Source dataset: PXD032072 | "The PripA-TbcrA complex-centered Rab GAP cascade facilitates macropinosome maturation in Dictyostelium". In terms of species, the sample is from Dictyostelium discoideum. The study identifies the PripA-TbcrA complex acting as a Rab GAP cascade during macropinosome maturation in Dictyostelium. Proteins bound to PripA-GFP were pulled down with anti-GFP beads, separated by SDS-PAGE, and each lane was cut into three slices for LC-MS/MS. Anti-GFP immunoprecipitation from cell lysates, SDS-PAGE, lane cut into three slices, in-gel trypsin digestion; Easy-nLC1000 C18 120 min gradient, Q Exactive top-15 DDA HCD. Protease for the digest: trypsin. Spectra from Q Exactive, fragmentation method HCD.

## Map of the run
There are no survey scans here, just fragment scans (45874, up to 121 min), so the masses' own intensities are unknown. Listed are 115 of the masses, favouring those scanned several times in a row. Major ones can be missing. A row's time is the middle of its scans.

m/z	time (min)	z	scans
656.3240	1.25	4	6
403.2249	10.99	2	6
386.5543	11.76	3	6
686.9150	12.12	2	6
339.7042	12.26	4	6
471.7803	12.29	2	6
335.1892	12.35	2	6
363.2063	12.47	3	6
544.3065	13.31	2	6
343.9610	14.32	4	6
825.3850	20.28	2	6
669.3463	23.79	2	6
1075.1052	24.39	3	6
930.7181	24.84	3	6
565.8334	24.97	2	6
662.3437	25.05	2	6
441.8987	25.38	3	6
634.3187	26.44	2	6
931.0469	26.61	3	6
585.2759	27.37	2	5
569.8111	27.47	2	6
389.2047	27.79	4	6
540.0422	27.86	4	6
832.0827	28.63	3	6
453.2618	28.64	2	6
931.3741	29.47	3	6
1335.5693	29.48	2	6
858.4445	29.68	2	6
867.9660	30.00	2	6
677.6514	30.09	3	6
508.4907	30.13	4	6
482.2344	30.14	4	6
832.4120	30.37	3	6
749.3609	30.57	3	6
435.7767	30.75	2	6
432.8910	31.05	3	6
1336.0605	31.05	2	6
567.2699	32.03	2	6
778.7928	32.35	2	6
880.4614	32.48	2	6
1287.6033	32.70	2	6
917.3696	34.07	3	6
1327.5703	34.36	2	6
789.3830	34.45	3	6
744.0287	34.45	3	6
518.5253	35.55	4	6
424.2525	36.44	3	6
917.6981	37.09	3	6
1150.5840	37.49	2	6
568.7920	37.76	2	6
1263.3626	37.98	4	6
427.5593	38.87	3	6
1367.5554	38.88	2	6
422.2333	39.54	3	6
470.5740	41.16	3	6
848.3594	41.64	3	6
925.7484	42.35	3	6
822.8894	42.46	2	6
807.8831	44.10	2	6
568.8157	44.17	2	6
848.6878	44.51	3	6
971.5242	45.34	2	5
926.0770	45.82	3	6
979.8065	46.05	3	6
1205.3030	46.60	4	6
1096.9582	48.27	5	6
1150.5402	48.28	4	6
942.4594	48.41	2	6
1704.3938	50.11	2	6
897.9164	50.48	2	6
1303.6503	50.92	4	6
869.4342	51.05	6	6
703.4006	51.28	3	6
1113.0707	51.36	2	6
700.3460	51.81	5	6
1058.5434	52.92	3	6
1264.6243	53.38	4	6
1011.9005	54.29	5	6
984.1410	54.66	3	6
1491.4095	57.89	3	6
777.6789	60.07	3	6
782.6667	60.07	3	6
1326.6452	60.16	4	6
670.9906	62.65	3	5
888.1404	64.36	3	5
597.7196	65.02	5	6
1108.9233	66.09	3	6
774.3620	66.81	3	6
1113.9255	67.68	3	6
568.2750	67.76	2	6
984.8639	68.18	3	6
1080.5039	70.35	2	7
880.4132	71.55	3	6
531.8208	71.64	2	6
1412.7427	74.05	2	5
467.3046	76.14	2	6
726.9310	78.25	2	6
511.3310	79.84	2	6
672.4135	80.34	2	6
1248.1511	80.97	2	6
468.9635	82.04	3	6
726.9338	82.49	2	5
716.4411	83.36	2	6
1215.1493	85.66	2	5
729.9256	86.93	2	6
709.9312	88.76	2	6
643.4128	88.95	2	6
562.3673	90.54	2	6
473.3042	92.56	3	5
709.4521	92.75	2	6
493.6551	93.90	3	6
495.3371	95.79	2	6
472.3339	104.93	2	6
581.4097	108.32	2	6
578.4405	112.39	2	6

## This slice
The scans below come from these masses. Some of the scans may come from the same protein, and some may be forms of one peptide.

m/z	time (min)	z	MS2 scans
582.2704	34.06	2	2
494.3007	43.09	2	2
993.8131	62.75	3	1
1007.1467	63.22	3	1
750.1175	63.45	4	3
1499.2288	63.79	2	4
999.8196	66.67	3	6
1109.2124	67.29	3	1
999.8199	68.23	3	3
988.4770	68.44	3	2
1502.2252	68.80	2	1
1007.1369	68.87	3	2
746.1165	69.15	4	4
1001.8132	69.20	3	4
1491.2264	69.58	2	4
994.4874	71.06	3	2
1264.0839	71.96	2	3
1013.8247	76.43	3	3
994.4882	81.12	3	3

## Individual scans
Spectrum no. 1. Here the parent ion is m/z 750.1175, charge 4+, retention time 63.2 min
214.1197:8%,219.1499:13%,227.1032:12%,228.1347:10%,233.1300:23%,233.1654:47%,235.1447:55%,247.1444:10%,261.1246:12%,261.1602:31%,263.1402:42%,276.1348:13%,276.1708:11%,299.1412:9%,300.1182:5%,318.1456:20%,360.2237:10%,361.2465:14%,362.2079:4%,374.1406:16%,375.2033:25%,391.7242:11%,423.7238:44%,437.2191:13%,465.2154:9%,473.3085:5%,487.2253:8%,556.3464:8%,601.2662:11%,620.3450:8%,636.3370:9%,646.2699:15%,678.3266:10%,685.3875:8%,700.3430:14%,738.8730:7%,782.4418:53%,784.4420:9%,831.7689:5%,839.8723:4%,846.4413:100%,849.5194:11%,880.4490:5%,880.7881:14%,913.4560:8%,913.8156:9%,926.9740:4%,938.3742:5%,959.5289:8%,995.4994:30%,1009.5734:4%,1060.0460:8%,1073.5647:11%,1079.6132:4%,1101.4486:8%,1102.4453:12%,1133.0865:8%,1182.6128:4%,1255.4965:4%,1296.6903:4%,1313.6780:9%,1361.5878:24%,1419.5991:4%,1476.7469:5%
Candidates, best first:
- LFYYEKEGDSEPYGFVNLPEM(+15.99)INVK (confidence 90%)
Labelled peaks:
ion	m/z
y3 +NVK	360.2237
y4 +I	473.3085
y5 +M(+15.99)	620.3450
y6²⁺ +E	375.2033
y7 +P	846.4413
y7²⁺	423.7238
y8 +L	959.5289
y9 +N	1073.5647
y16²⁺	926.9740
b2 +LF	261.1602
b11	1361.5878
b14²⁺ +PYG	839.8723
y5-CH4SO	556.3464
y6-CH4SO	685.3875
y7-CH4SO	782.4418
y7-CH4SO²⁺	391.7242
y9-CH4SO	1009.5734
a2	233.1654
int PYG	318.1456
int PEM(+15.99)	374.1406
int PYGF	465.2154
int LPEM(+15.99)	487.2253
int PEM(+15.99)IN	601.2662
int PYGFVN	678.3266

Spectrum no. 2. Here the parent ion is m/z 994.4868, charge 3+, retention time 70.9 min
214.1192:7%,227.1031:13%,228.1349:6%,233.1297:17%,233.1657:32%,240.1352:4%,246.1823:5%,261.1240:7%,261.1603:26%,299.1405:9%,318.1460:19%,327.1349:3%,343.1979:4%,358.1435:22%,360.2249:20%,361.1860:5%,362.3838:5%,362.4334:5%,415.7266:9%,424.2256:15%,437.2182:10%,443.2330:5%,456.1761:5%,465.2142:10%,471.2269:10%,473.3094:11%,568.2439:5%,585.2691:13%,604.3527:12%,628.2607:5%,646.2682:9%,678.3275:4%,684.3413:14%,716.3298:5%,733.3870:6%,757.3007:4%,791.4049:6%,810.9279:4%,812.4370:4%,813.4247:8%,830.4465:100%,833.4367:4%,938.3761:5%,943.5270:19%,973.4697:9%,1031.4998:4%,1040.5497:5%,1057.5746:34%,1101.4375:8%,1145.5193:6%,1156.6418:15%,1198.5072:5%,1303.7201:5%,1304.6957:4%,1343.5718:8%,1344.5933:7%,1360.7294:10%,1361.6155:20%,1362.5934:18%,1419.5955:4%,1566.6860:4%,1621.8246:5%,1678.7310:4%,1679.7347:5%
Compared with scan 1, the neutral mass is about 16.00 Da lighter. The peaks in common include scan 1's b2, y3 and y4. Moved by the same mass, divided by the ion's charge: that scan's y5 to 604.3527, y7 to 830.4465, y7²⁺ to 415.7266, y8 to 943.5270, y9 to 1057.5746.
Candidates, best first:
- LFYYEKEGDSEPYGFVNLPEMINVK (confidence 99%)
Labelled peaks:
ion	m/z
y2 +VK	246.1823
y3 +N	360.2249
y4 +I	473.3094
y5 +M	604.3527
y6 +E	733.3870
y7 +P	830.4465
y7²⁺	415.7266
y8 +L	943.5270
y9 +N	1057.5746
y10 +V	1156.6418
y11 +F	1303.7201
y12 +G	1360.7294
y14²⁺ +PY	810.9279
b2 +LF	261.1603
b3 +Y	424.2256
b5 +YE	716.3298
b7 +KE	973.4697
b9 +GD	1145.5193
b14	1678.7310
y3-NH3	343.1979
y7-H2O	812.4370
y7-NH3	813.4247
y9-NH3	1040.5497
b11-H2O	1343.5718
a2	233.1657
int VN	214.1192
int EP	227.1031
int NL	228.1349
int PY-CO	233.1297
int PY	261.1240
int YY-CO	299.1405
int PYG	318.1460
int YY	327.1349
int PEM	358.1435
int FVN	361.1860
int YYE	456.1761
int PYGF	465.2142
int LPEM	471.2269
int PEMIN	585.2691
int PYGFVN	678.3275
int PEMINV	684.3413
b14 M+1	1679.7347

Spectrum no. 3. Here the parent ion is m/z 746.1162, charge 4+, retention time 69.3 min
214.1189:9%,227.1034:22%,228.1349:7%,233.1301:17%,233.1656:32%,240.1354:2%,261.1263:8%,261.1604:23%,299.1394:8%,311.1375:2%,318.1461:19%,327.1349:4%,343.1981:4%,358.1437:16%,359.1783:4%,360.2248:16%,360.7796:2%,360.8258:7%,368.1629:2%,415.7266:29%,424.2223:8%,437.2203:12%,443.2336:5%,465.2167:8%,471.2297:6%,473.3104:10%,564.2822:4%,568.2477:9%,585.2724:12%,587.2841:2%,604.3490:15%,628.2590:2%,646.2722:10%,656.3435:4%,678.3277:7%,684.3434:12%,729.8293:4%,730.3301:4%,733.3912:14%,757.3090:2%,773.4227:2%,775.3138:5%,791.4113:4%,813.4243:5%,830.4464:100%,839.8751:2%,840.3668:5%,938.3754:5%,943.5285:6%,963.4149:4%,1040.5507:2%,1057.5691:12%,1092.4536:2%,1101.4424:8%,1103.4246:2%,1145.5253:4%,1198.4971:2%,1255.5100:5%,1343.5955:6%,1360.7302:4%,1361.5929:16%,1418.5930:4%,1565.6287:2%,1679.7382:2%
The same neutral mass as scan 2, in a different charge state, but 2 min earlier. Shared peaks include that scan's y4, y5, y6, y7, y7²⁺, y8, y9 and y12.
Candidates, best first:
- LFYYEKEGDSEPYGFVNLPEMINVK (confidence 99%)
Labelled peaks:
ion	m/z
y3 +NVK	360.2248
y4 +I	473.3104
y5 +M	604.3490
y6 +E	733.3912
y7 +P	830.4464
y7²⁺	415.7266
y8 +L	943.5285
y9 +N	1057.5691
y12 +GFV	1360.7302
b2 +LF	261.1604
b3 +Y	424.2223
b4 +Y	587.2841
b9	1145.5253
b11 +SE	1361.5929
b12²⁺ +P	729.8293
b14²⁺ +YG	839.8751
y3-NH3	343.1981
y7-NH3	813.4243
y9-NH3	1040.5507
b11-H2O	1343.5955
a2	233.1656
int VN	214.1189
int EP	227.1034
int NL	228.1349
int PY-CO	233.1301
int PY	261.1263
int YY-CO	299.1394
int FY	311.1375
int PYG	318.1461
int YY	327.1349
int PEM	358.1437
int MIN	359.1783
int YGF	368.1629
int PYGF	465.2167
int LPEM	471.2297
int PYGFV	564.2822
int PEMIN	585.2724
int PYGFVN	678.3277
int PEMINV	684.3434
b12²⁺ M+1	730.3301

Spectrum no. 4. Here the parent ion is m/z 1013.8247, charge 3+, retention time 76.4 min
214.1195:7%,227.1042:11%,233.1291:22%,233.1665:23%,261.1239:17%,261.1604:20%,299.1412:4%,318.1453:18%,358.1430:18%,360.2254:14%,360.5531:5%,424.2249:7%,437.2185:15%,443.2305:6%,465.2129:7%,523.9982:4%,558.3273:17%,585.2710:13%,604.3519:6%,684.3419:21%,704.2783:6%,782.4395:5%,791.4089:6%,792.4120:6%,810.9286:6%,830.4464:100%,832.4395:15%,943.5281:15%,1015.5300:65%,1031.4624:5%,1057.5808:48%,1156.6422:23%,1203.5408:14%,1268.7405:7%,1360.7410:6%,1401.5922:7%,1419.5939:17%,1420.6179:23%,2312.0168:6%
Relative to scan 2, this peptide measures about 58.01 Da heavier. The peaks in common include scan 2's y3, y5, y7, y8, y9, y10, y12 and y14²⁺. Shifted by that mass: that scan's b7 to 1031.4624, b9 to 1203.5408.
Candidates, best first:
- LFYYEK(+58.01)EGDSEPYGFVNLPEMINVK (confidence 70%)
Labelled peaks:
ion	m/z
y3 +NVK	360.2254
y5 +MI	604.3519
y7 +PE	830.4464
y8 +L	943.5281
y9 +N	1057.5808
y10 +V	1156.6422
y12 +GF	1360.7410
y14²⁺ +PY	810.9286
b2 +LF	261.1604
b3 +Y	424.2249
b7	1031.4624
b9 +GD	1203.5408
b11 +SE	1419.5939
b11-H2O	1401.5922
a2	233.1665
int VN	214.1195
int EP	227.1042
int PY-CO	233.1291
int PY	261.1239
int PYG	318.1453
int PEM	358.1430
int PYGF	465.2129
int PEMIN	585.2710
int PEMINV	684.3419

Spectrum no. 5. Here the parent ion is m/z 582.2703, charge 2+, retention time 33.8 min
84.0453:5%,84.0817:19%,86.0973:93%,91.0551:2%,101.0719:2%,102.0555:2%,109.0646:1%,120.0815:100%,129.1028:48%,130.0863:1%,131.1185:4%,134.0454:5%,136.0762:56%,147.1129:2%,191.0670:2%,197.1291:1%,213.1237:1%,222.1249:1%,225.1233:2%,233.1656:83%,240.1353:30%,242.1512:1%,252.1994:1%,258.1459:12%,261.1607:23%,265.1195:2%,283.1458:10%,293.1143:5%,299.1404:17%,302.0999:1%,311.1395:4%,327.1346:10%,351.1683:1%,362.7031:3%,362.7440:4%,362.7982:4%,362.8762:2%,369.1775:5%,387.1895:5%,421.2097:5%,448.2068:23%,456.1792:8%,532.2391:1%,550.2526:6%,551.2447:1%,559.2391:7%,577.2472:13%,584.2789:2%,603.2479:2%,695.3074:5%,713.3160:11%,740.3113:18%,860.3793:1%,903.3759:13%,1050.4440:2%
Candidates, best first:
- LFYYEKEGD (confidence 99%)
Labelled peaks:
ion	m/z
y1 +D	134.0454
y2 +G	191.0670
y4 +KE	448.2068
y5 +E	577.2472
y6 +Y	740.3113
y7 +Y	903.3759
y8 +F	1050.4440
b2 +LF	261.1607
y3-H2O	302.0999
y5-H2O	559.2391
a2	233.1656
int EK-H2O	240.1353
int EK	258.1459
int YE-CO	265.1195
int FY-CO	283.1458
int YE	293.1143
int YY-CO	299.1404
int FY	311.1395
int YY	327.1346
int EKE-H2O	369.1775
int EKE	387.1895
int YEK	421.2097
int YYE	456.1792
int YEKE	550.2526
int FYYE	603.2479
immonium E-H2O	84.0453
immonium K-NH3	84.0817
immonium L/I	86.0973
immonium E	102.0555
immonium F	120.0815
immonium Y	136.0762

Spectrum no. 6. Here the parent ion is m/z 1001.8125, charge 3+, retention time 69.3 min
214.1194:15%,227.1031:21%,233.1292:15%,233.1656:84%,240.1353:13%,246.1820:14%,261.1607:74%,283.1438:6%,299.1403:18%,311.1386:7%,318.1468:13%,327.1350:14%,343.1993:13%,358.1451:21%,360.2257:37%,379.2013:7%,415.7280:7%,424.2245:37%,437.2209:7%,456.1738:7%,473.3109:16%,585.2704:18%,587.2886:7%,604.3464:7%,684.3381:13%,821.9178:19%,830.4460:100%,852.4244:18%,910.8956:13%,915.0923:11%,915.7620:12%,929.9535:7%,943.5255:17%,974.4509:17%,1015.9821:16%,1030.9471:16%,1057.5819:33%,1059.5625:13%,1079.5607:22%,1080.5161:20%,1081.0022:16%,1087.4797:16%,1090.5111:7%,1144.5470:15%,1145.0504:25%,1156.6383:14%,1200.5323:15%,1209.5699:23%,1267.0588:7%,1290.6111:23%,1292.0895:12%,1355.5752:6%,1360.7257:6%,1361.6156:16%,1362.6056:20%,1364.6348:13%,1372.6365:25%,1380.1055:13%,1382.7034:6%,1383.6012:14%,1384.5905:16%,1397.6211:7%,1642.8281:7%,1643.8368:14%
Candidates, best first: no peptide assigned

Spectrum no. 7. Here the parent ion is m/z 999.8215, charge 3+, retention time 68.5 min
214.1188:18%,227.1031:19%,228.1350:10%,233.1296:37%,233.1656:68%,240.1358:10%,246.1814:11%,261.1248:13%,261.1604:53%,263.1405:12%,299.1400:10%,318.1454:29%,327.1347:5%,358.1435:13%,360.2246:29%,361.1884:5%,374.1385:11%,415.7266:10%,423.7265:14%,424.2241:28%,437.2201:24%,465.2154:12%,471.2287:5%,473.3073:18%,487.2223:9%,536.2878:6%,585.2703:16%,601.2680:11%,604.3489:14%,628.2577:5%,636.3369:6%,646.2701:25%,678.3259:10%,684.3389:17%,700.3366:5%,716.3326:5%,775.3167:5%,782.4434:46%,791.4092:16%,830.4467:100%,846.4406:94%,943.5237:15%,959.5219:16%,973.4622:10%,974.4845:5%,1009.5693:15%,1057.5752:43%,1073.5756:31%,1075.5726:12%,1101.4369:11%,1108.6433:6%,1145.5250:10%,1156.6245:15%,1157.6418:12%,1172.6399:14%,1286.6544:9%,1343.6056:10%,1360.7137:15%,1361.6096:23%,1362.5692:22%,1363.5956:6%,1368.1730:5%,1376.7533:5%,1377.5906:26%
Same neutral mass as scan 1, in a different charge state, but 5 min later. Shared peaks include that scan's b2, b11, y3, y4, y7, y7²⁺, y8 and y9.
Candidates, best first:
- LFYYEKEGDSEPYGFVNLPEM(+15.99)INVK (confidence 70%)
- LFYYEKEGDSEP(+15.99)YGFVNLPEMINVK (confidence 30%)
Labelled peaks (first sequence):
ion	m/z
y2 +VK	246.1814
y3 +N	360.2246
y4 +I	473.3073
y7 +PEM(+15.99)	846.4406
y7²⁺	423.7265
y8 +L	959.5219
y9 +N	1073.5756
y10 +V	1172.6399
b2 +LF	261.1604
b3 +Y	424.2241
b5 +YE	716.3326
b7 +KE	973.4622
b9 +GD	1145.5250
b11 +SE	1361.6096
y7-CH4SO	782.4434
y9-CH4SO	1009.5693
y10-CH4SO	1108.6433
b11-H2O	1343.6056
a2	233.1656
int PYG	318.1454
int FVN	361.1884
int PEM(+15.99)	374.1385
int PYGF	465.2154
int LPEM(+15.99)	487.2223
int PEM(+15.99)IN	601.2680
int PYGFVN	678.3259
int PEM(+15.99)INV	700.3366

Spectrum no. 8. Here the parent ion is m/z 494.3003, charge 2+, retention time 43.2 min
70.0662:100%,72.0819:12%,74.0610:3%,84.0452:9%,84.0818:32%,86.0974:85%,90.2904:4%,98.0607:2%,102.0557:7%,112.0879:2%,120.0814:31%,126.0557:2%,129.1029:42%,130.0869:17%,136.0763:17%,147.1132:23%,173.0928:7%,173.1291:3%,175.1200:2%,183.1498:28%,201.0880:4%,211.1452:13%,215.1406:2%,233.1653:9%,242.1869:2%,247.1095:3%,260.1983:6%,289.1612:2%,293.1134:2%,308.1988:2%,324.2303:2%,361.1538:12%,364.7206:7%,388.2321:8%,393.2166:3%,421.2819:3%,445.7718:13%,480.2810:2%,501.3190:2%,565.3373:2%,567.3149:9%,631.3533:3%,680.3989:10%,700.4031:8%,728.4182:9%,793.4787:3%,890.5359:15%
Candidates, best first:
- PPILSGYLK (confidence 99%)
Labelled peaks:
ion	m/z
y1 +K	147.1132
y2 +L	260.1983
y4 +GY	480.2810
y5 +S	567.3149
y6 +L	680.3989
y7 +I	793.4787
y8 +P	890.5359
y8²⁺	445.7718
b3 +PPI	308.1988
b4 +L	421.2819
b6 +SG	565.3373
y1-H2O	129.1029
y1-NH3	130.0869
y2-H2O	242.1869
int PI-CO	183.1498
int PI	211.1452
int PIL	324.2303
immonium P	70.0662
immonium K-NH3	84.0818
immonium L/I	86.0974
immonium Y	136.0763

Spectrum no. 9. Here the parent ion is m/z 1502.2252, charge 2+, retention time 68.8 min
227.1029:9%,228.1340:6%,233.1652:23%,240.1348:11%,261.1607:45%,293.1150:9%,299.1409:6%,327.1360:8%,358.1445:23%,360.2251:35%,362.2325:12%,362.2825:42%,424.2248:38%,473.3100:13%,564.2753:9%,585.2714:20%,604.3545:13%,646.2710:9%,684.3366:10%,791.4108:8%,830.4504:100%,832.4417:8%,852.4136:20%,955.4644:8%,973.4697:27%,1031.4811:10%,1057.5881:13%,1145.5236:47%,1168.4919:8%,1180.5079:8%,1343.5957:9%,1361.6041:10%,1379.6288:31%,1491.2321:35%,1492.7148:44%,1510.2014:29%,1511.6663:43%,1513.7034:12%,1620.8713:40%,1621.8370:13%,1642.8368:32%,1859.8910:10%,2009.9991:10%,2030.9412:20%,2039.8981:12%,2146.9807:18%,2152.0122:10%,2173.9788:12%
Candidates, best first: no peptide assigned

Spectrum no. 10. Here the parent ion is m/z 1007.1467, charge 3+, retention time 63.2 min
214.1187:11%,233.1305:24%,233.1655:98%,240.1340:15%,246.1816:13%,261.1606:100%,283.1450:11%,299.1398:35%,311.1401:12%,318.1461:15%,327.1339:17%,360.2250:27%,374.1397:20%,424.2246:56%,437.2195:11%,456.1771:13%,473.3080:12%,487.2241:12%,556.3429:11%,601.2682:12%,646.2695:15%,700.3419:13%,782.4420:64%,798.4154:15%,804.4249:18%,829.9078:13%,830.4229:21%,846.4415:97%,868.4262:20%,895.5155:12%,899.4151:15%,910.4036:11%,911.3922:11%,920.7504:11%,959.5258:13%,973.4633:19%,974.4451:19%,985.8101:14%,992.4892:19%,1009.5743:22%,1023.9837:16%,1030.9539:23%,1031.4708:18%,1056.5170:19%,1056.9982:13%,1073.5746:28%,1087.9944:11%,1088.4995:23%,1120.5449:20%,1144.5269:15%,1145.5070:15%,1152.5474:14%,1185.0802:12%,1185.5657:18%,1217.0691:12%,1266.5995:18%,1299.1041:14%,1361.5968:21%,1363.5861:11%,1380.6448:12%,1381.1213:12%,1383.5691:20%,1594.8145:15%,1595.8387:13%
Compared with scan 1, this peptide measures about 21.98 Da heavier. Shared peaks include scan 1's b2, y3, y4, y7, y8 and y9. Moved by the same mass: scan 1's b11 to 1383.5691.
Candidates, best first:
- LFYYEKEGDSEPYGFVNLPEM(+15.99)INVK with a sodium ion in place of a proton (+21.982 Da); the site is not settled (confidence 90%)
Labelled peaks:
ion	m/z
y2 +VK	246.1816
y3 +N	360.2250
y4 +I	473.3080
y7 +PEM(+15.99)	846.4415
y8 +L	959.5258
y9 +N	1073.5746
y18²⁺	1023.9837
y19²⁺ +E	1088.4995
y20²⁺ +K	1152.5474
y21²⁺ +E	1217.0691
b2 +LF	261.1606
b3 +Y	424.2246
b7	973.4633
b11	1383.5691
b17²⁺	1030.9539
y5-CH4SO	556.3429
y7-CH4SO	782.4420
y9-CH4SO	1009.5743
y20-CH4SO²⁺	1120.5449
a2	233.1655
precursor-CH4SO³⁺	985.8101
int VN	214.1187
int FY-CO	283.1450
int YY-CO	299.1398
int FY	311.1401
int PYG	318.1461
int YY	327.1339
int PEM(+15.99)	374.1397
int YYE	456.1771
int LPEM(+15.99)	487.2241
int PEM(+15.99)IN	601.2682

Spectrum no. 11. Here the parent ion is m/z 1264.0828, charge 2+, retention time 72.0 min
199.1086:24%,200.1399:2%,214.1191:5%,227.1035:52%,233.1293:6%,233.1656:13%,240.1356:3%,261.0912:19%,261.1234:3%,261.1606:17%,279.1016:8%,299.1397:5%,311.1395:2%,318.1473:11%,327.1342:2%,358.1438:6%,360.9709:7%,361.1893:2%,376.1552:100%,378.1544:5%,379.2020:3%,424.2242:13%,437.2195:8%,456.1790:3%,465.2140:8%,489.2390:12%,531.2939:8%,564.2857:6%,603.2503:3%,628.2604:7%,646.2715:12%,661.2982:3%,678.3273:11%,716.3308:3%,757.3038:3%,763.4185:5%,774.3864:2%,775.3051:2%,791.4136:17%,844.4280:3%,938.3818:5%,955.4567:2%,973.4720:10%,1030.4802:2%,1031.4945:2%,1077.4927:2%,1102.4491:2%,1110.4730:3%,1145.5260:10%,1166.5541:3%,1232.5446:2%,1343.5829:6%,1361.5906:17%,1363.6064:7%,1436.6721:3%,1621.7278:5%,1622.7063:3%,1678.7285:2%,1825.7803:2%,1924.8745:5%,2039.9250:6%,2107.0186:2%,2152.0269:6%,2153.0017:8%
Compared with scan 3, the neutral mass is about 454.28 Da lighter. Shared peaks include that scan's b2, b3, b9 and b11. Moved by the same mass: that scan's y6 to 279.1016 (y2 here), y7 to 376.1552 (y3 here), y8 to 489.2390 (y4 here).
Candidates, best first:
- LFYYEKEGDSEPYGFVNLPEM (confidence 99%)
Labelled peaks:
ion	m/z
y2 +EM	279.1016
y3 +P	376.1552
y4 +L	489.2390
y10	1166.5541
b2 +LF	261.1606
b3 +Y	424.2242
b5 +YE	716.3308
b6 +K	844.4280
b7 +E	973.4720
b8 +G	1030.4802
b9 +D	1145.5260
b10 +S	1232.5446
b11 +E	1361.5906
b13 +PY	1621.7278
b14 +G	1678.7285
b15 +F	1825.7803
b16 +V	1924.8745
b18 +NL	2152.0269
y2-H2O	261.0912
y3-H2O	358.1438
b7-H2O	955.4567
b11-H2O	1343.5829
a2	233.1656
int EP-CO	199.1086
int VN	214.1191
int EP	227.1035
int PY-CO	233.1293
int PY	261.1234
int YY-CO	299.1397
int FY	311.1395
int PYG	318.1473
int YY	327.1342
int FVN	361.1893
int YYE	456.1790
int PYGF	465.2140
int PYGFV	564.2857
int FYYE	603.2503
int PYGFVN	678.3273

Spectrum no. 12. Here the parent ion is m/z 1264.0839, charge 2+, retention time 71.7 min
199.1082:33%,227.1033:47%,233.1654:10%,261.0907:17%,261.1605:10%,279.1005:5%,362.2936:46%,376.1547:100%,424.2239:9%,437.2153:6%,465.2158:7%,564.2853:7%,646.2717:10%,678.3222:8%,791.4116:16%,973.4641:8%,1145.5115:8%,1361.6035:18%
Same precursor as scan 11 and at about the same time. Recurring here: that scan's b2, b3, b7, b9, b11, y2 and y3.
Candidates, best first:
- LFYYEKEGDSEPYGFVNLPEM (confidence 90%)
Labelled peaks:
ion	m/z
y2 +EM	279.1005
y3 +P	376.1547
b2 +LF	261.1605
b3 +Y	424.2239
b7	973.4641
b9 +GD	1145.5115
b11 +SE	1361.6035
y2-H2O	261.0907
a2	233.1654
int EP-CO	199.1082
int EP	227.1033
int PYGF	465.2158
int PYGFV	564.2853
int PYGFVN	678.3222

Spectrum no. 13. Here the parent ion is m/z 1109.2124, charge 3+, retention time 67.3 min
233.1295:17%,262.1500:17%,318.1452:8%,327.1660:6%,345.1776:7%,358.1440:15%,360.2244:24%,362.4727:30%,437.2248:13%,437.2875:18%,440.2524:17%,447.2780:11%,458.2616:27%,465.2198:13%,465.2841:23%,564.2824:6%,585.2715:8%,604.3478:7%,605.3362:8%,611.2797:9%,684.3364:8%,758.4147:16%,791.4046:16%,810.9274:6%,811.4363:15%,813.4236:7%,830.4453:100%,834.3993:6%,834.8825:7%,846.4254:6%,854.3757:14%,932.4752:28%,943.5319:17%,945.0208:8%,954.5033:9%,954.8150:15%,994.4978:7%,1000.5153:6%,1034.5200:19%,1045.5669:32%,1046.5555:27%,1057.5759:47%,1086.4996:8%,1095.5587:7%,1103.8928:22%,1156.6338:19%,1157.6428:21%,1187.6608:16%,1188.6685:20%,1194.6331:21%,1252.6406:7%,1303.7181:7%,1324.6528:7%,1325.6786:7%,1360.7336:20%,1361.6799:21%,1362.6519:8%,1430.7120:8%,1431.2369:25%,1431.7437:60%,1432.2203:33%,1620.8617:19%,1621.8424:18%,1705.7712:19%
Against scan 2, this peptide measures about 344.18 Da heavier. Shared peaks include scan 2's y5, y7, y8, y9, y10, y11, y12 and y14²⁺. Shifted by that mass: that scan's b2 to 605.3362 (b5 here).
Candidates, best first:
- DTKLFYYEKEGDSEPYGFVNLPEMINVK (confidence 90%)
Labelled peaks:
ion	m/z
y3 +NVK	360.2244
y5 +MI	604.3478
y7 +PE	830.4453
y8 +L	943.5319
y9 +N	1057.5759
y10 +V	1156.6338
y11 +F	1303.7181
y12 +G	1360.7336
y14 +PY	1620.8617
y14²⁺	810.9274
b3 +DTK	345.1776
b4 +L	458.2616
b5 +F	605.3362
b14	1705.7712
y7-NH3	813.4236
b3-H2O	327.1660
b4-H2O	440.2524
int PYG	318.1452
int PEM	358.1440
int PYGFV	564.2824
int PEMIN	585.2715
int PEMINV	684.3364
y10 M+1	1157.6428

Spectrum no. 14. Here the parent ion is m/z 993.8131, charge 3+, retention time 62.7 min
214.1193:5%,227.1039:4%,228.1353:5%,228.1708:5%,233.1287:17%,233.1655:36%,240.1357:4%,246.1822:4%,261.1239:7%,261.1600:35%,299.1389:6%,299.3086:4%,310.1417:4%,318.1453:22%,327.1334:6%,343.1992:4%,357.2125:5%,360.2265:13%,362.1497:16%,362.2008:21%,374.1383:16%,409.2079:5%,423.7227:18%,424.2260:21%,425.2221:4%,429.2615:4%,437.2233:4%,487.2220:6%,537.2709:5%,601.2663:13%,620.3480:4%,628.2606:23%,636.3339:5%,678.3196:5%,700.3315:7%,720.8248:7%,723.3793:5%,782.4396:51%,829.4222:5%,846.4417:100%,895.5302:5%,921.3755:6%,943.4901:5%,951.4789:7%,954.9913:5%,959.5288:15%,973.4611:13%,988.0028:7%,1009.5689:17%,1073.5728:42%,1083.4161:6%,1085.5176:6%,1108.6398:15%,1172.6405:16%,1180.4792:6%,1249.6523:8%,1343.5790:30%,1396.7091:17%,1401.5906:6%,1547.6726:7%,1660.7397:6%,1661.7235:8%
Relative to scan 1, this peptide measures about 18.02 Da lighter. Recurring here: that scan's b2, y3, y5, y7, y7²⁺, y8 and y9. Shifted by that mass: scan 1's b11 to 1343.5790.
Candidates, best first:
- LFYYEKEGD(-18.01)SEPYGFVNLPEM(+15.99)INVK (confidence 65%)
- LFYYEKEGDS(-18.01)EPYGFVNLPEM(+15.99)INVK (confidence 10%)
- LFYYEKEGDSE(-18.01)PYGFVNLPEM(+15.99)INVK (confidence 10%)
Labelled peaks (first sequence):
ion	m/z
y2 +VK	246.1822
y3 +N	360.2265
y5 +M(+15.99)I	620.3480
y7 +PE	846.4417
y7²⁺	423.7227
y8 +L	959.5288
y9 +N	1073.5728
y10 +V	1172.6405
b2 +LF	261.1600
b3 +Y	424.2260
b7	973.4611
b11	1343.5790
b12²⁺ +P	720.8248
b14 +YG	1660.7397
y2-H2O	228.1708
y3-NH3	343.1992
y7-CH4SO	782.4396
y7-NH3	829.4222
y8-CH4SO	895.5302
y9-CH4SO	1009.5689
y10-CH4SO	1108.6398
a2	233.1655
int VN	214.1193
int EP	227.1039
int NL	228.1353
int PY-CO	233.1287
int PY	261.1239
int YY-CO	299.1389
int PYG	318.1453
int YY	327.1334
int PEM(+15.99)	374.1383
int LPEM(+15.99)	487.2220
int PEM(+15.99)IN	601.2663

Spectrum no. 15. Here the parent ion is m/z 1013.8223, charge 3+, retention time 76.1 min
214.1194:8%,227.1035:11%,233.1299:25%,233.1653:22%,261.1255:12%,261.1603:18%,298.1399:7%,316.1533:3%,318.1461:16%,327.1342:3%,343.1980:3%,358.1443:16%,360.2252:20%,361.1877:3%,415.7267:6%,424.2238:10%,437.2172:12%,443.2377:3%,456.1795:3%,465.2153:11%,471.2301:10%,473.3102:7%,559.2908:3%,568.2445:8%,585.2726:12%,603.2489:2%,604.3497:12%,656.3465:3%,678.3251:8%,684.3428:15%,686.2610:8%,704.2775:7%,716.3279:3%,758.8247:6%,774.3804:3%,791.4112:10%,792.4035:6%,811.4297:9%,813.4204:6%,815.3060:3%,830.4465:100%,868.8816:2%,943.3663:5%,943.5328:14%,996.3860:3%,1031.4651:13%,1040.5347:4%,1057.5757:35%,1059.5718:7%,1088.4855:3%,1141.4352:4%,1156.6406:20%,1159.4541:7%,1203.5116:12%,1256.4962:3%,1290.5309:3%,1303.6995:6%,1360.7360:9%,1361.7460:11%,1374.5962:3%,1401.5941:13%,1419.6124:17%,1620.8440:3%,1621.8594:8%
Against scan 2, the neutral mass is about 58.01 Da heavier. Shared peaks include that scan's y5, y7, y7²⁺, y8, y9, y10, y11 and y12. Shifted by that mass: that scan's b7 to 1031.4651, b9 to 1203.5116.
Candidates, best first:
- LFYYEK(+58.01)EGDSEPYGFVNLPEMINVK (confidence 70%)
Labelled peaks:
ion	m/z
y3 +NVK	360.2252
y4 +I	473.3102
y5 +M	604.3497
y7 +PE	830.4465
y7²⁺	415.7267
y8 +L	943.5328
y9 +N	1057.5757
y10 +V	1156.6406
y11 +F	1303.6995
y12 +G	1360.7360
y14 +PY	1620.8440
b2 +LF	261.1603
b3 +Y	424.2238
b5 +YE	716.3279
b7 +K(+58.01)E	1031.4651
b8 +G	1088.4855
b9 +D	1203.5116
b10 +S	1290.5309
b11 +E	1419.6124
b12²⁺ +P	758.8247
b14²⁺ +YG	868.8816
y3-NH3	343.1980
y7-NH3	813.4204
y9-NH3	1040.5347
b11-H2O	1401.5941
a2	233.1653
int VN	214.1194
int EP	227.1035
int PY-CO	233.1299
int PY	261.1255
int EK(+58.01)-H2O	298.1399
int EK(+58.01)	316.1533
int PYG	318.1461
int YY	327.1342
int PEM	358.1443
int FVN	361.1877
int YYE	456.1795
int PYGF	465.2153
int LPEM	471.2301
int PEMIN	585.2726
int FYYE	603.2489
int PYGFVN	678.3251
int PEMINV	684.3428
y12 M+1	1361.7460

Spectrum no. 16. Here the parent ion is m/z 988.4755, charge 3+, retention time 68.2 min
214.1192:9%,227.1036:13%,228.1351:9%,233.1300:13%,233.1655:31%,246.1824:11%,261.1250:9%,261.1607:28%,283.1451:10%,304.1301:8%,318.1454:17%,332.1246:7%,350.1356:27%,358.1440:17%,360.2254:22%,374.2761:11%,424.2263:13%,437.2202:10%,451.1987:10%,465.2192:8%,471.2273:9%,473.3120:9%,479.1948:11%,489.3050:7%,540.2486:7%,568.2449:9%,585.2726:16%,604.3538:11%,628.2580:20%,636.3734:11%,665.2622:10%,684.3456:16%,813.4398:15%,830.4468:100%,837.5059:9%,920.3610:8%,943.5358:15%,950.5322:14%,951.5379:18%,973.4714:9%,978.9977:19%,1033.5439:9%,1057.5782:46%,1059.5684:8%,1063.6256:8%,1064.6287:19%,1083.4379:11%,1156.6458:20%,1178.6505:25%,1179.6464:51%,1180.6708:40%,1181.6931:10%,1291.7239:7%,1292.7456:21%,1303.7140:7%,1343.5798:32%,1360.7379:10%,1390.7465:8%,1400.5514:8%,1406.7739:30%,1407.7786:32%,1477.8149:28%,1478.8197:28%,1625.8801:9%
Against scan 3, the neutral mass is about 18.03 Da lighter. The peaks in common include that scan's b3, y3, y4, y5, y7, y8, y9 and y12. Shifted by that mass: that scan's b11 to 1343.5798.
Candidates, best first:
- LFYYEKEGD(-18.01)SEPYGFVNLPEMINVK (confidence 70%)
- LFYYEKEGDS(-18.01)EPYGFVNLPEMINVK (confidence 10%)
- LFYYEKEGDSE(-18.01)PYGFVNLPEMINVK (confidence 10%)
Labelled peaks (first sequence):
ion	m/z
y2 +VK	246.1824
y3 +N	360.2254
y4 +I	473.3120
y5 +M	604.3538
y7 +PE	830.4468
y8 +L	943.5358
y9 +N	1057.5782
y10 +V	1156.6458
y11 +F	1303.7140
y12 +G	1360.7379
b2 +LF	261.1607
b3 +Y	424.2263
b7	973.4714
b11	1343.5798
a2	233.1655
int PYG	318.1454
int PEM	358.1440
int PYGF	465.2192
int LPEM	471.2273
int PEMIN	585.2726
int PEMINV	684.3456

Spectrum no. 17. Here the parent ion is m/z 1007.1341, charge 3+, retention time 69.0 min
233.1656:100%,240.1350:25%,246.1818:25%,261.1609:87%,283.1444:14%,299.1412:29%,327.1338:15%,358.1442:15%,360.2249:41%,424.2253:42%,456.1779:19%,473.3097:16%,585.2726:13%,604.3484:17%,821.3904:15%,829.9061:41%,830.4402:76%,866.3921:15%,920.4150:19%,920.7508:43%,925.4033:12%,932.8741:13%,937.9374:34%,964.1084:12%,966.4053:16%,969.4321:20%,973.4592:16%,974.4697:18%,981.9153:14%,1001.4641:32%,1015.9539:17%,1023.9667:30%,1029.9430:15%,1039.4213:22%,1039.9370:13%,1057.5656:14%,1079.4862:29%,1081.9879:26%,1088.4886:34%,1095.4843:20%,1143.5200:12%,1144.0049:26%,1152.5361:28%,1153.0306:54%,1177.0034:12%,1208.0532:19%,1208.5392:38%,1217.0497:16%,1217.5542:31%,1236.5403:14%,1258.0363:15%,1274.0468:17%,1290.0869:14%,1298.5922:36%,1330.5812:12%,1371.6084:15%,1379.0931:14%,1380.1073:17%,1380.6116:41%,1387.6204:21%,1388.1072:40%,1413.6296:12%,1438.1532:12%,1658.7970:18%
Candidates, best first: no reliable match

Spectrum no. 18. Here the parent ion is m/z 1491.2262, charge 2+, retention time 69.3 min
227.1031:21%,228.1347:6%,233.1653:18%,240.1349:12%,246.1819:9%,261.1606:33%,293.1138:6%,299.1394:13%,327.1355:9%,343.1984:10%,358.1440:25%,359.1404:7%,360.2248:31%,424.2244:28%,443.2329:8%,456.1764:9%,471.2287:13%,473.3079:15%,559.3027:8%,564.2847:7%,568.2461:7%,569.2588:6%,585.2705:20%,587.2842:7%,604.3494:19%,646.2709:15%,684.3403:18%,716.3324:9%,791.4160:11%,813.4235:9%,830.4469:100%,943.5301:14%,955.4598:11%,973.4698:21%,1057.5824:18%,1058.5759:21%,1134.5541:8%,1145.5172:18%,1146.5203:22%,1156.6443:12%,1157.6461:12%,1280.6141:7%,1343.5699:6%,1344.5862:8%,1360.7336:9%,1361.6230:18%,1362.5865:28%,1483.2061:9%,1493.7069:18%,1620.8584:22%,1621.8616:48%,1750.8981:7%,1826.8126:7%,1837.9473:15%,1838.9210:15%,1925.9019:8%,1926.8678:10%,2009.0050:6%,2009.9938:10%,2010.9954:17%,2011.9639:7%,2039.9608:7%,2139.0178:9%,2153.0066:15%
Same neutral mass as scan 2, at another charge, but 2 min earlier. Recurring here: that scan's y3, y4, y5, y7, y8, y9, y10 and y12.
Candidates, best first:
- LFYYEKEGDSEPYGFVNLPEMINVK (confidence 99%)
Labelled peaks:
ion	m/z
y2 +VK	246.1819
y3 +N	360.2248
y4 +I	473.3079
y5 +M	604.3494
y7 +PE	830.4469
y8 +L	943.5301
y9 +N	1057.5824
y10 +V	1156.6443
y12 +GF	1360.7336
y14 +PY	1620.8584
b2 +LF	261.1606
b3 +Y	424.2244
b4 +Y	587.2842
b5 +E	716.3324
b7 +KE	973.4698
b9 +GD	1145.5172
y3-NH3	343.1984
y7-NH3	813.4235
b7-H2O	955.4598
a2	233.1653
int EP	227.1031
int NL	228.1347
int YE	293.1138
int YY-CO	299.1394
int YY	327.1355
int PEM	358.1440
int YYE	456.1764
int LPEM	471.2287
int PYGFV	564.2847
int PEMIN	585.2705
int PEMINV	684.3403
b9 M+1	1146.5203
y10 M+1	1157.6461

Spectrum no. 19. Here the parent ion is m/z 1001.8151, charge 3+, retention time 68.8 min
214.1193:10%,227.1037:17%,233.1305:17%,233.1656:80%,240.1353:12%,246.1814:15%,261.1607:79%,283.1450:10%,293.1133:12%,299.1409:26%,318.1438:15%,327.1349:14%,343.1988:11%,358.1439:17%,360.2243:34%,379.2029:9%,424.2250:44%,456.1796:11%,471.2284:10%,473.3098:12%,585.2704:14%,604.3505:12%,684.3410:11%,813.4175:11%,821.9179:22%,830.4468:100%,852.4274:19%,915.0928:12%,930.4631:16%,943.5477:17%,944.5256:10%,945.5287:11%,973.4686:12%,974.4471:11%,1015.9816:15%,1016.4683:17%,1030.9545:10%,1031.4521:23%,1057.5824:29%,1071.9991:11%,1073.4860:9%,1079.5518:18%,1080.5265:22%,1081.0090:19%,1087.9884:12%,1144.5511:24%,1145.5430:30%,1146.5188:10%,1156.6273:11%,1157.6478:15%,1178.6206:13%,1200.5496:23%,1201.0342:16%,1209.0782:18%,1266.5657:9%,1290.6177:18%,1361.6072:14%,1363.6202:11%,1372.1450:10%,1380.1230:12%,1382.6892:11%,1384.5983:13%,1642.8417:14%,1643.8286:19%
Candidates, best first: no reliable match

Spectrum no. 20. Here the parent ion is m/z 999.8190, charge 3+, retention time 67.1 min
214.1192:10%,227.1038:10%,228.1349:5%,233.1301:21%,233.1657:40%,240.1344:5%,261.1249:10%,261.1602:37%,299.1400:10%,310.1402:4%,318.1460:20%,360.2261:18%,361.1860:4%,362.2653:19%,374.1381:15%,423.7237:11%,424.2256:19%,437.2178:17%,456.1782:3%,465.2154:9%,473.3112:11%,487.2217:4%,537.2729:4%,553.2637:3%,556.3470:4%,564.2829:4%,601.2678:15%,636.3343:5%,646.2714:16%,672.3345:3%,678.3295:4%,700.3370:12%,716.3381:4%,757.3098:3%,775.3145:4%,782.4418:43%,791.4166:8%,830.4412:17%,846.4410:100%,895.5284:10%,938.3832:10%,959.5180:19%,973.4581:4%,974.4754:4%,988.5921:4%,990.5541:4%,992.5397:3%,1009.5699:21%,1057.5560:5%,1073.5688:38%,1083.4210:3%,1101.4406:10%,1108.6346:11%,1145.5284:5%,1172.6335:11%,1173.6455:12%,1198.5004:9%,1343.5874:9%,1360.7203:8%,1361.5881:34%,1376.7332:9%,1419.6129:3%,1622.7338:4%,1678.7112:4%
Same neutral mass as scan 1, in a different charge state, but 4 min later. Recurring here: scan 1's b2, b11, y3, y4, y7, y7²⁺, y8 and y9.
Candidates, best first:
- LFYYEKEGDSEPYGFVNLPEM(+15.99)INVK (confidence 99%)
Labelled peaks:
ion	m/z
y3 +NVK	360.2261
y4 +I	473.3112
y7 +PEM(+15.99)	846.4410
y7²⁺	423.7237
y8 +L	959.5180
y9 +N	1073.5688
y10 +V	1172.6335
y12 +GF	1376.7332
b2 +LF	261.1602
b3 +Y	424.2256
b5 +YE	716.3381
b7 +KE	973.4581
b9 +GD	1145.5284
b11 +SE	1361.5881
b14 +PYG	1678.7112
y5-CH4SO	556.3470
y7-CH4SO	782.4418
y8-CH4SO	895.5284
y9-CH4SO	1009.5699
y10-CH4SO	1108.6346
b11-H2O	1343.5874
a2	233.1657
int VN	214.1192
int EP	227.1038
int NL	228.1349
int PY-CO	233.1301
int PY	261.1249
int PYG	318.1460
int FVN	361.1860
int PEM(+15.99)	374.1381
int YYE	456.1782
int PYGF	465.2154
int LPEM(+15.99)	487.2217
int PYGFV	564.2829
int PEM(+15.99)IN	601.2678
int PYGFVN	678.3295
int PEM(+15.99)INV	700.3370
y10 M+1	1173.6455

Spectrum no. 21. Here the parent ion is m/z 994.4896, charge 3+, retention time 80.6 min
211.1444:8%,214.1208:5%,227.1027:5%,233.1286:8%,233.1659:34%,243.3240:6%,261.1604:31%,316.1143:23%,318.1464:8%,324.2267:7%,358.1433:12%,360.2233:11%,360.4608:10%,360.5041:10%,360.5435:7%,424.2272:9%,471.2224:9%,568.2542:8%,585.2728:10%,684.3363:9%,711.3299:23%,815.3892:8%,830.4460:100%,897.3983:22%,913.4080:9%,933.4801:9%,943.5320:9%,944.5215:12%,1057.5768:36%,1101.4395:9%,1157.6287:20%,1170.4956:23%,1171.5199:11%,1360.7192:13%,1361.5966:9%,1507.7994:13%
The same precursor as scan 2, but 10 min later. The peaks in common include that scan's b2, b3, y3, y7, y8, y9 and y12.
Candidates, best first:
- LFYYEKEGDSEPYGFVNLPEMINVK (confidence 90%)
Labelled peaks:
ion	m/z
y3 +NVK	360.2233
y7	830.4460
y8 +L	943.5320
y9 +N	1057.5768
y12 +GFV	1360.7192
b2 +LF	261.1604
b3 +Y	424.2272
b11	1361.5966
b15²⁺	913.4080
a2	233.1659
int LP	211.1444
int VN	214.1208
int EP	227.1027
int PYG	318.1464
int PEM	358.1433
int PEMIN	585.2728
int PEMINV	684.3363

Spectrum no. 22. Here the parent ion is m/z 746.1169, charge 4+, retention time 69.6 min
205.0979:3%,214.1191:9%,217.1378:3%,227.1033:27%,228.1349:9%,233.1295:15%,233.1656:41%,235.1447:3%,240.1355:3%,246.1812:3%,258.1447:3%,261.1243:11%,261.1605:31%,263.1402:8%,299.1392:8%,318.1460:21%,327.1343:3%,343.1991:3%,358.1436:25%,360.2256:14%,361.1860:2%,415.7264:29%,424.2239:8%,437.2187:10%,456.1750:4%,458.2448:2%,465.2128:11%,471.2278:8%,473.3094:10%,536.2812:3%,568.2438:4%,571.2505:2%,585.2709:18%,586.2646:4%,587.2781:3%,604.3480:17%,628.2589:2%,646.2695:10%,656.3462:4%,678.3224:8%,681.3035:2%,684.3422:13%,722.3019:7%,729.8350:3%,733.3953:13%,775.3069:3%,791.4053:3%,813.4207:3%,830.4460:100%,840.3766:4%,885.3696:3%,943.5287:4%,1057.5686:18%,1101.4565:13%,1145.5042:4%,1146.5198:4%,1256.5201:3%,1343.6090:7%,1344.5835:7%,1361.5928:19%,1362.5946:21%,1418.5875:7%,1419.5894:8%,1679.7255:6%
The same neutral mass as scan 2, at another charge. Shared peaks include that scan's y3, y4, y5, y6, y7, y7²⁺, y8 and y9.
Candidates, best first:
- LFYYEKEGDSEPYGFVNLPEMINVK (confidence 99%)
Labelled peaks:
ion	m/z
y2 +VK	246.1812
y3 +N	360.2256
y4 +I	473.3094
y5 +M	604.3480
y6 +E	733.3953
y7 +P	830.4460
y7²⁺	415.7264
y8 +L	943.5287
y9 +N	1057.5686
b2 +LF	261.1605
b3 +Y	424.2239
b9	1145.5042
b11 +SE	1361.5928
b11²⁺	681.3035
b12²⁺ +P	729.8350
y3-NH3	343.1991
y7-NH3	813.4207
b11-NH3	1344.5835
a2	233.1656
int GF	205.0979
int VN	214.1191
int EP	227.1033
int NL	228.1349
int PY-CO	233.1295
int EK-H2O	240.1355
int EK	258.1447
int PY	261.1243
int YY-CO	299.1392
int PYG	318.1460
int YY	327.1343
int PEM	358.1436
int FVN	361.1860
int YYE	456.1750
int MINV	458.2448
int PYGF	465.2128
int LPEM	471.2278
int PEMIN	585.2709
int PYGFVN	678.3224
int PEMINV	684.3422
b11 M+1	1362.5946

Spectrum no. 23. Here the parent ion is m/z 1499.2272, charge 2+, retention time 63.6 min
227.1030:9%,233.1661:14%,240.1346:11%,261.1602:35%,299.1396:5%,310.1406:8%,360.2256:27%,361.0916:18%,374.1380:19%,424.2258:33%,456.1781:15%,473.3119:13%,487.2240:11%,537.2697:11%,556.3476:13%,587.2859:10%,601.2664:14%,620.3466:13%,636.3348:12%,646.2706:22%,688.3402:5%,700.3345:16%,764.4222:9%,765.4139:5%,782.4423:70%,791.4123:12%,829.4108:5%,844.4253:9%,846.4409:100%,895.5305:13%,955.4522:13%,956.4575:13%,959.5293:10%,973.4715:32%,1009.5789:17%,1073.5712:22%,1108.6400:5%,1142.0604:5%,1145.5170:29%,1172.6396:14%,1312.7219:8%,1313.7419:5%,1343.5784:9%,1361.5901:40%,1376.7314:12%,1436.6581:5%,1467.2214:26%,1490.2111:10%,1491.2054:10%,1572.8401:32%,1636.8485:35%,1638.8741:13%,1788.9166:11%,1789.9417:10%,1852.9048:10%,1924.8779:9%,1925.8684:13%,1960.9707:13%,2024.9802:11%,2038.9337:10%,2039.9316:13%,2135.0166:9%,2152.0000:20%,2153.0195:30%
The same neutral mass as scan 1, in a different charge state and at about the same time. The peaks in common include that scan's b2, b11, y3, y4, y5, y7, y8 and y9.
Candidates, best first:
- LFYYEKEGDSEPYGFVNLPEM(+15.99)INVK (confidence 99%)
Labelled peaks:
ion	m/z
y3 +NVK	360.2256
y4 +I	473.3119
y5 +M(+15.99)	620.3466
y7 +PE	846.4409
y8 +L	959.5293
y9 +N	1073.5712
y10 +V	1172.6396
y12 +GF	1376.7314
y14 +PY	1636.8485
y16 +SE	1852.9048
y18 +GD	2024.9802
b2 +LF	261.1602
b3 +Y	424.2258
b4 +Y	587.2859
b6 +EK	844.4253
b7 +E	973.4715
b9 +GD	1145.5170
b11 +SE	1361.5901
b16	1924.8779
b17 +N	2038.9337
b18 +L	2152.0000
y5-CH4SO	556.3476
y7-CH4SO	782.4423
y7-NH3	829.4108
y8-CH4SO	895.5305
y9-CH4SO	1009.5789
y10-CH4SO	1108.6400
y14-CH4SO	1572.8401
y16-CH4SO	1788.9166
y18-CH4SO	1960.9707
b7-H2O	955.4522
b7-NH3	956.4575
b11-H2O	1343.5784
a2	233.1661
precursor-CH4SO²⁺	1467.2214
precursor-H2O²⁺	1490.2111
int EP	227.1030
int PEM(+15.99)	374.1380
int YYE	456.1781
int LPEM(+15.99)	487.2240
int PEM(+15.99)IN	601.2664
int PEM(+15.99)INV	700.3345
b16 M+1	1925.8684
b17 M+1	2039.9316
b18 M+1	2153.0195

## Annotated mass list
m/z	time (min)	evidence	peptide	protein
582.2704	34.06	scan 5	LFYYEKEGD	DDB_G0275795
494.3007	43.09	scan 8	PPILSGYLK	DDB_G0275795
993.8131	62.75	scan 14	LFYYEKEGD(-18.01)SEPYGFVNLPEM(+15.99)INVK (uncertain)	DDB_G0275795, if the peptide is right
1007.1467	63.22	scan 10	LFYYEKEGDSEPYGFVNLPEM(+15.99)INVK and a sodium ion in place of a proton (+21.982 Da), position not fixed by the fragments	DDB_G0275795
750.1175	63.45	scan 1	LFYYEKEGDSEPYGFVNLPEM(+15.99)INVK	DDB_G0275795
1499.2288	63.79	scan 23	LFYYEKEGDSEPYGFVNLPEM(+15.99)INVK	DDB_G0275795
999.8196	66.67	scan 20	LFYYEKEGDSEPYGFVNLPEM(+15.99)INVK	DDB_G0275795
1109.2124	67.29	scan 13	DTKLFYYEKEGDSEPYGFVNLPEMINVK	DDB_G0275795
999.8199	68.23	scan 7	LFYYEKEGDSEPYGFVNLPEM(+15.99)INVK (site uncertain)	DDB_G0275795
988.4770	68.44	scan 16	LFYYEKEGD(-18.01)SEPYGFVNLPEMINVK (site uncertain)	DDB_G0275795
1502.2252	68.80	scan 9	no label	-
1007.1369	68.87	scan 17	no label	-
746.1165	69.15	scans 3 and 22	LFYYEKEGDSEPYGFVNLPEMINVK	DDB_G0275795
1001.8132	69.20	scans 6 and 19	no label	-
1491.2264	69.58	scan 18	LFYYEKEGDSEPYGFVNLPEMINVK	DDB_G0275795
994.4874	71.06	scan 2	LFYYEKEGDSEPYGFVNLPEMINVK	DDB_G0275795
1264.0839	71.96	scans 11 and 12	LFYYEKEGDSEPYGFVNLPEM	DDB_G0275795
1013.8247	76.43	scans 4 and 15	LFYYEK(+58.01)EGDSEPYGFVNLPEMINVK (uncertain)	DDB_G0275795, if the peptide is right
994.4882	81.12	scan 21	LFYYEKEGDSEPYGFVNLPEMINVK	DDB_G0275795

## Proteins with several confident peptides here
- Scans 1, 2, 3, 5, 7, 8, 10, 11, 12, 13, 16, 18, 20, 21, 22 and 23: 5 peptides of PH domain-containing protein DDB_G0275795 (DDB_G0275795, Q1ZXL0). These scans cover residues 124-132 and 152-179 of its 808 residues. Scans 4, 14 and 15 may belong here too.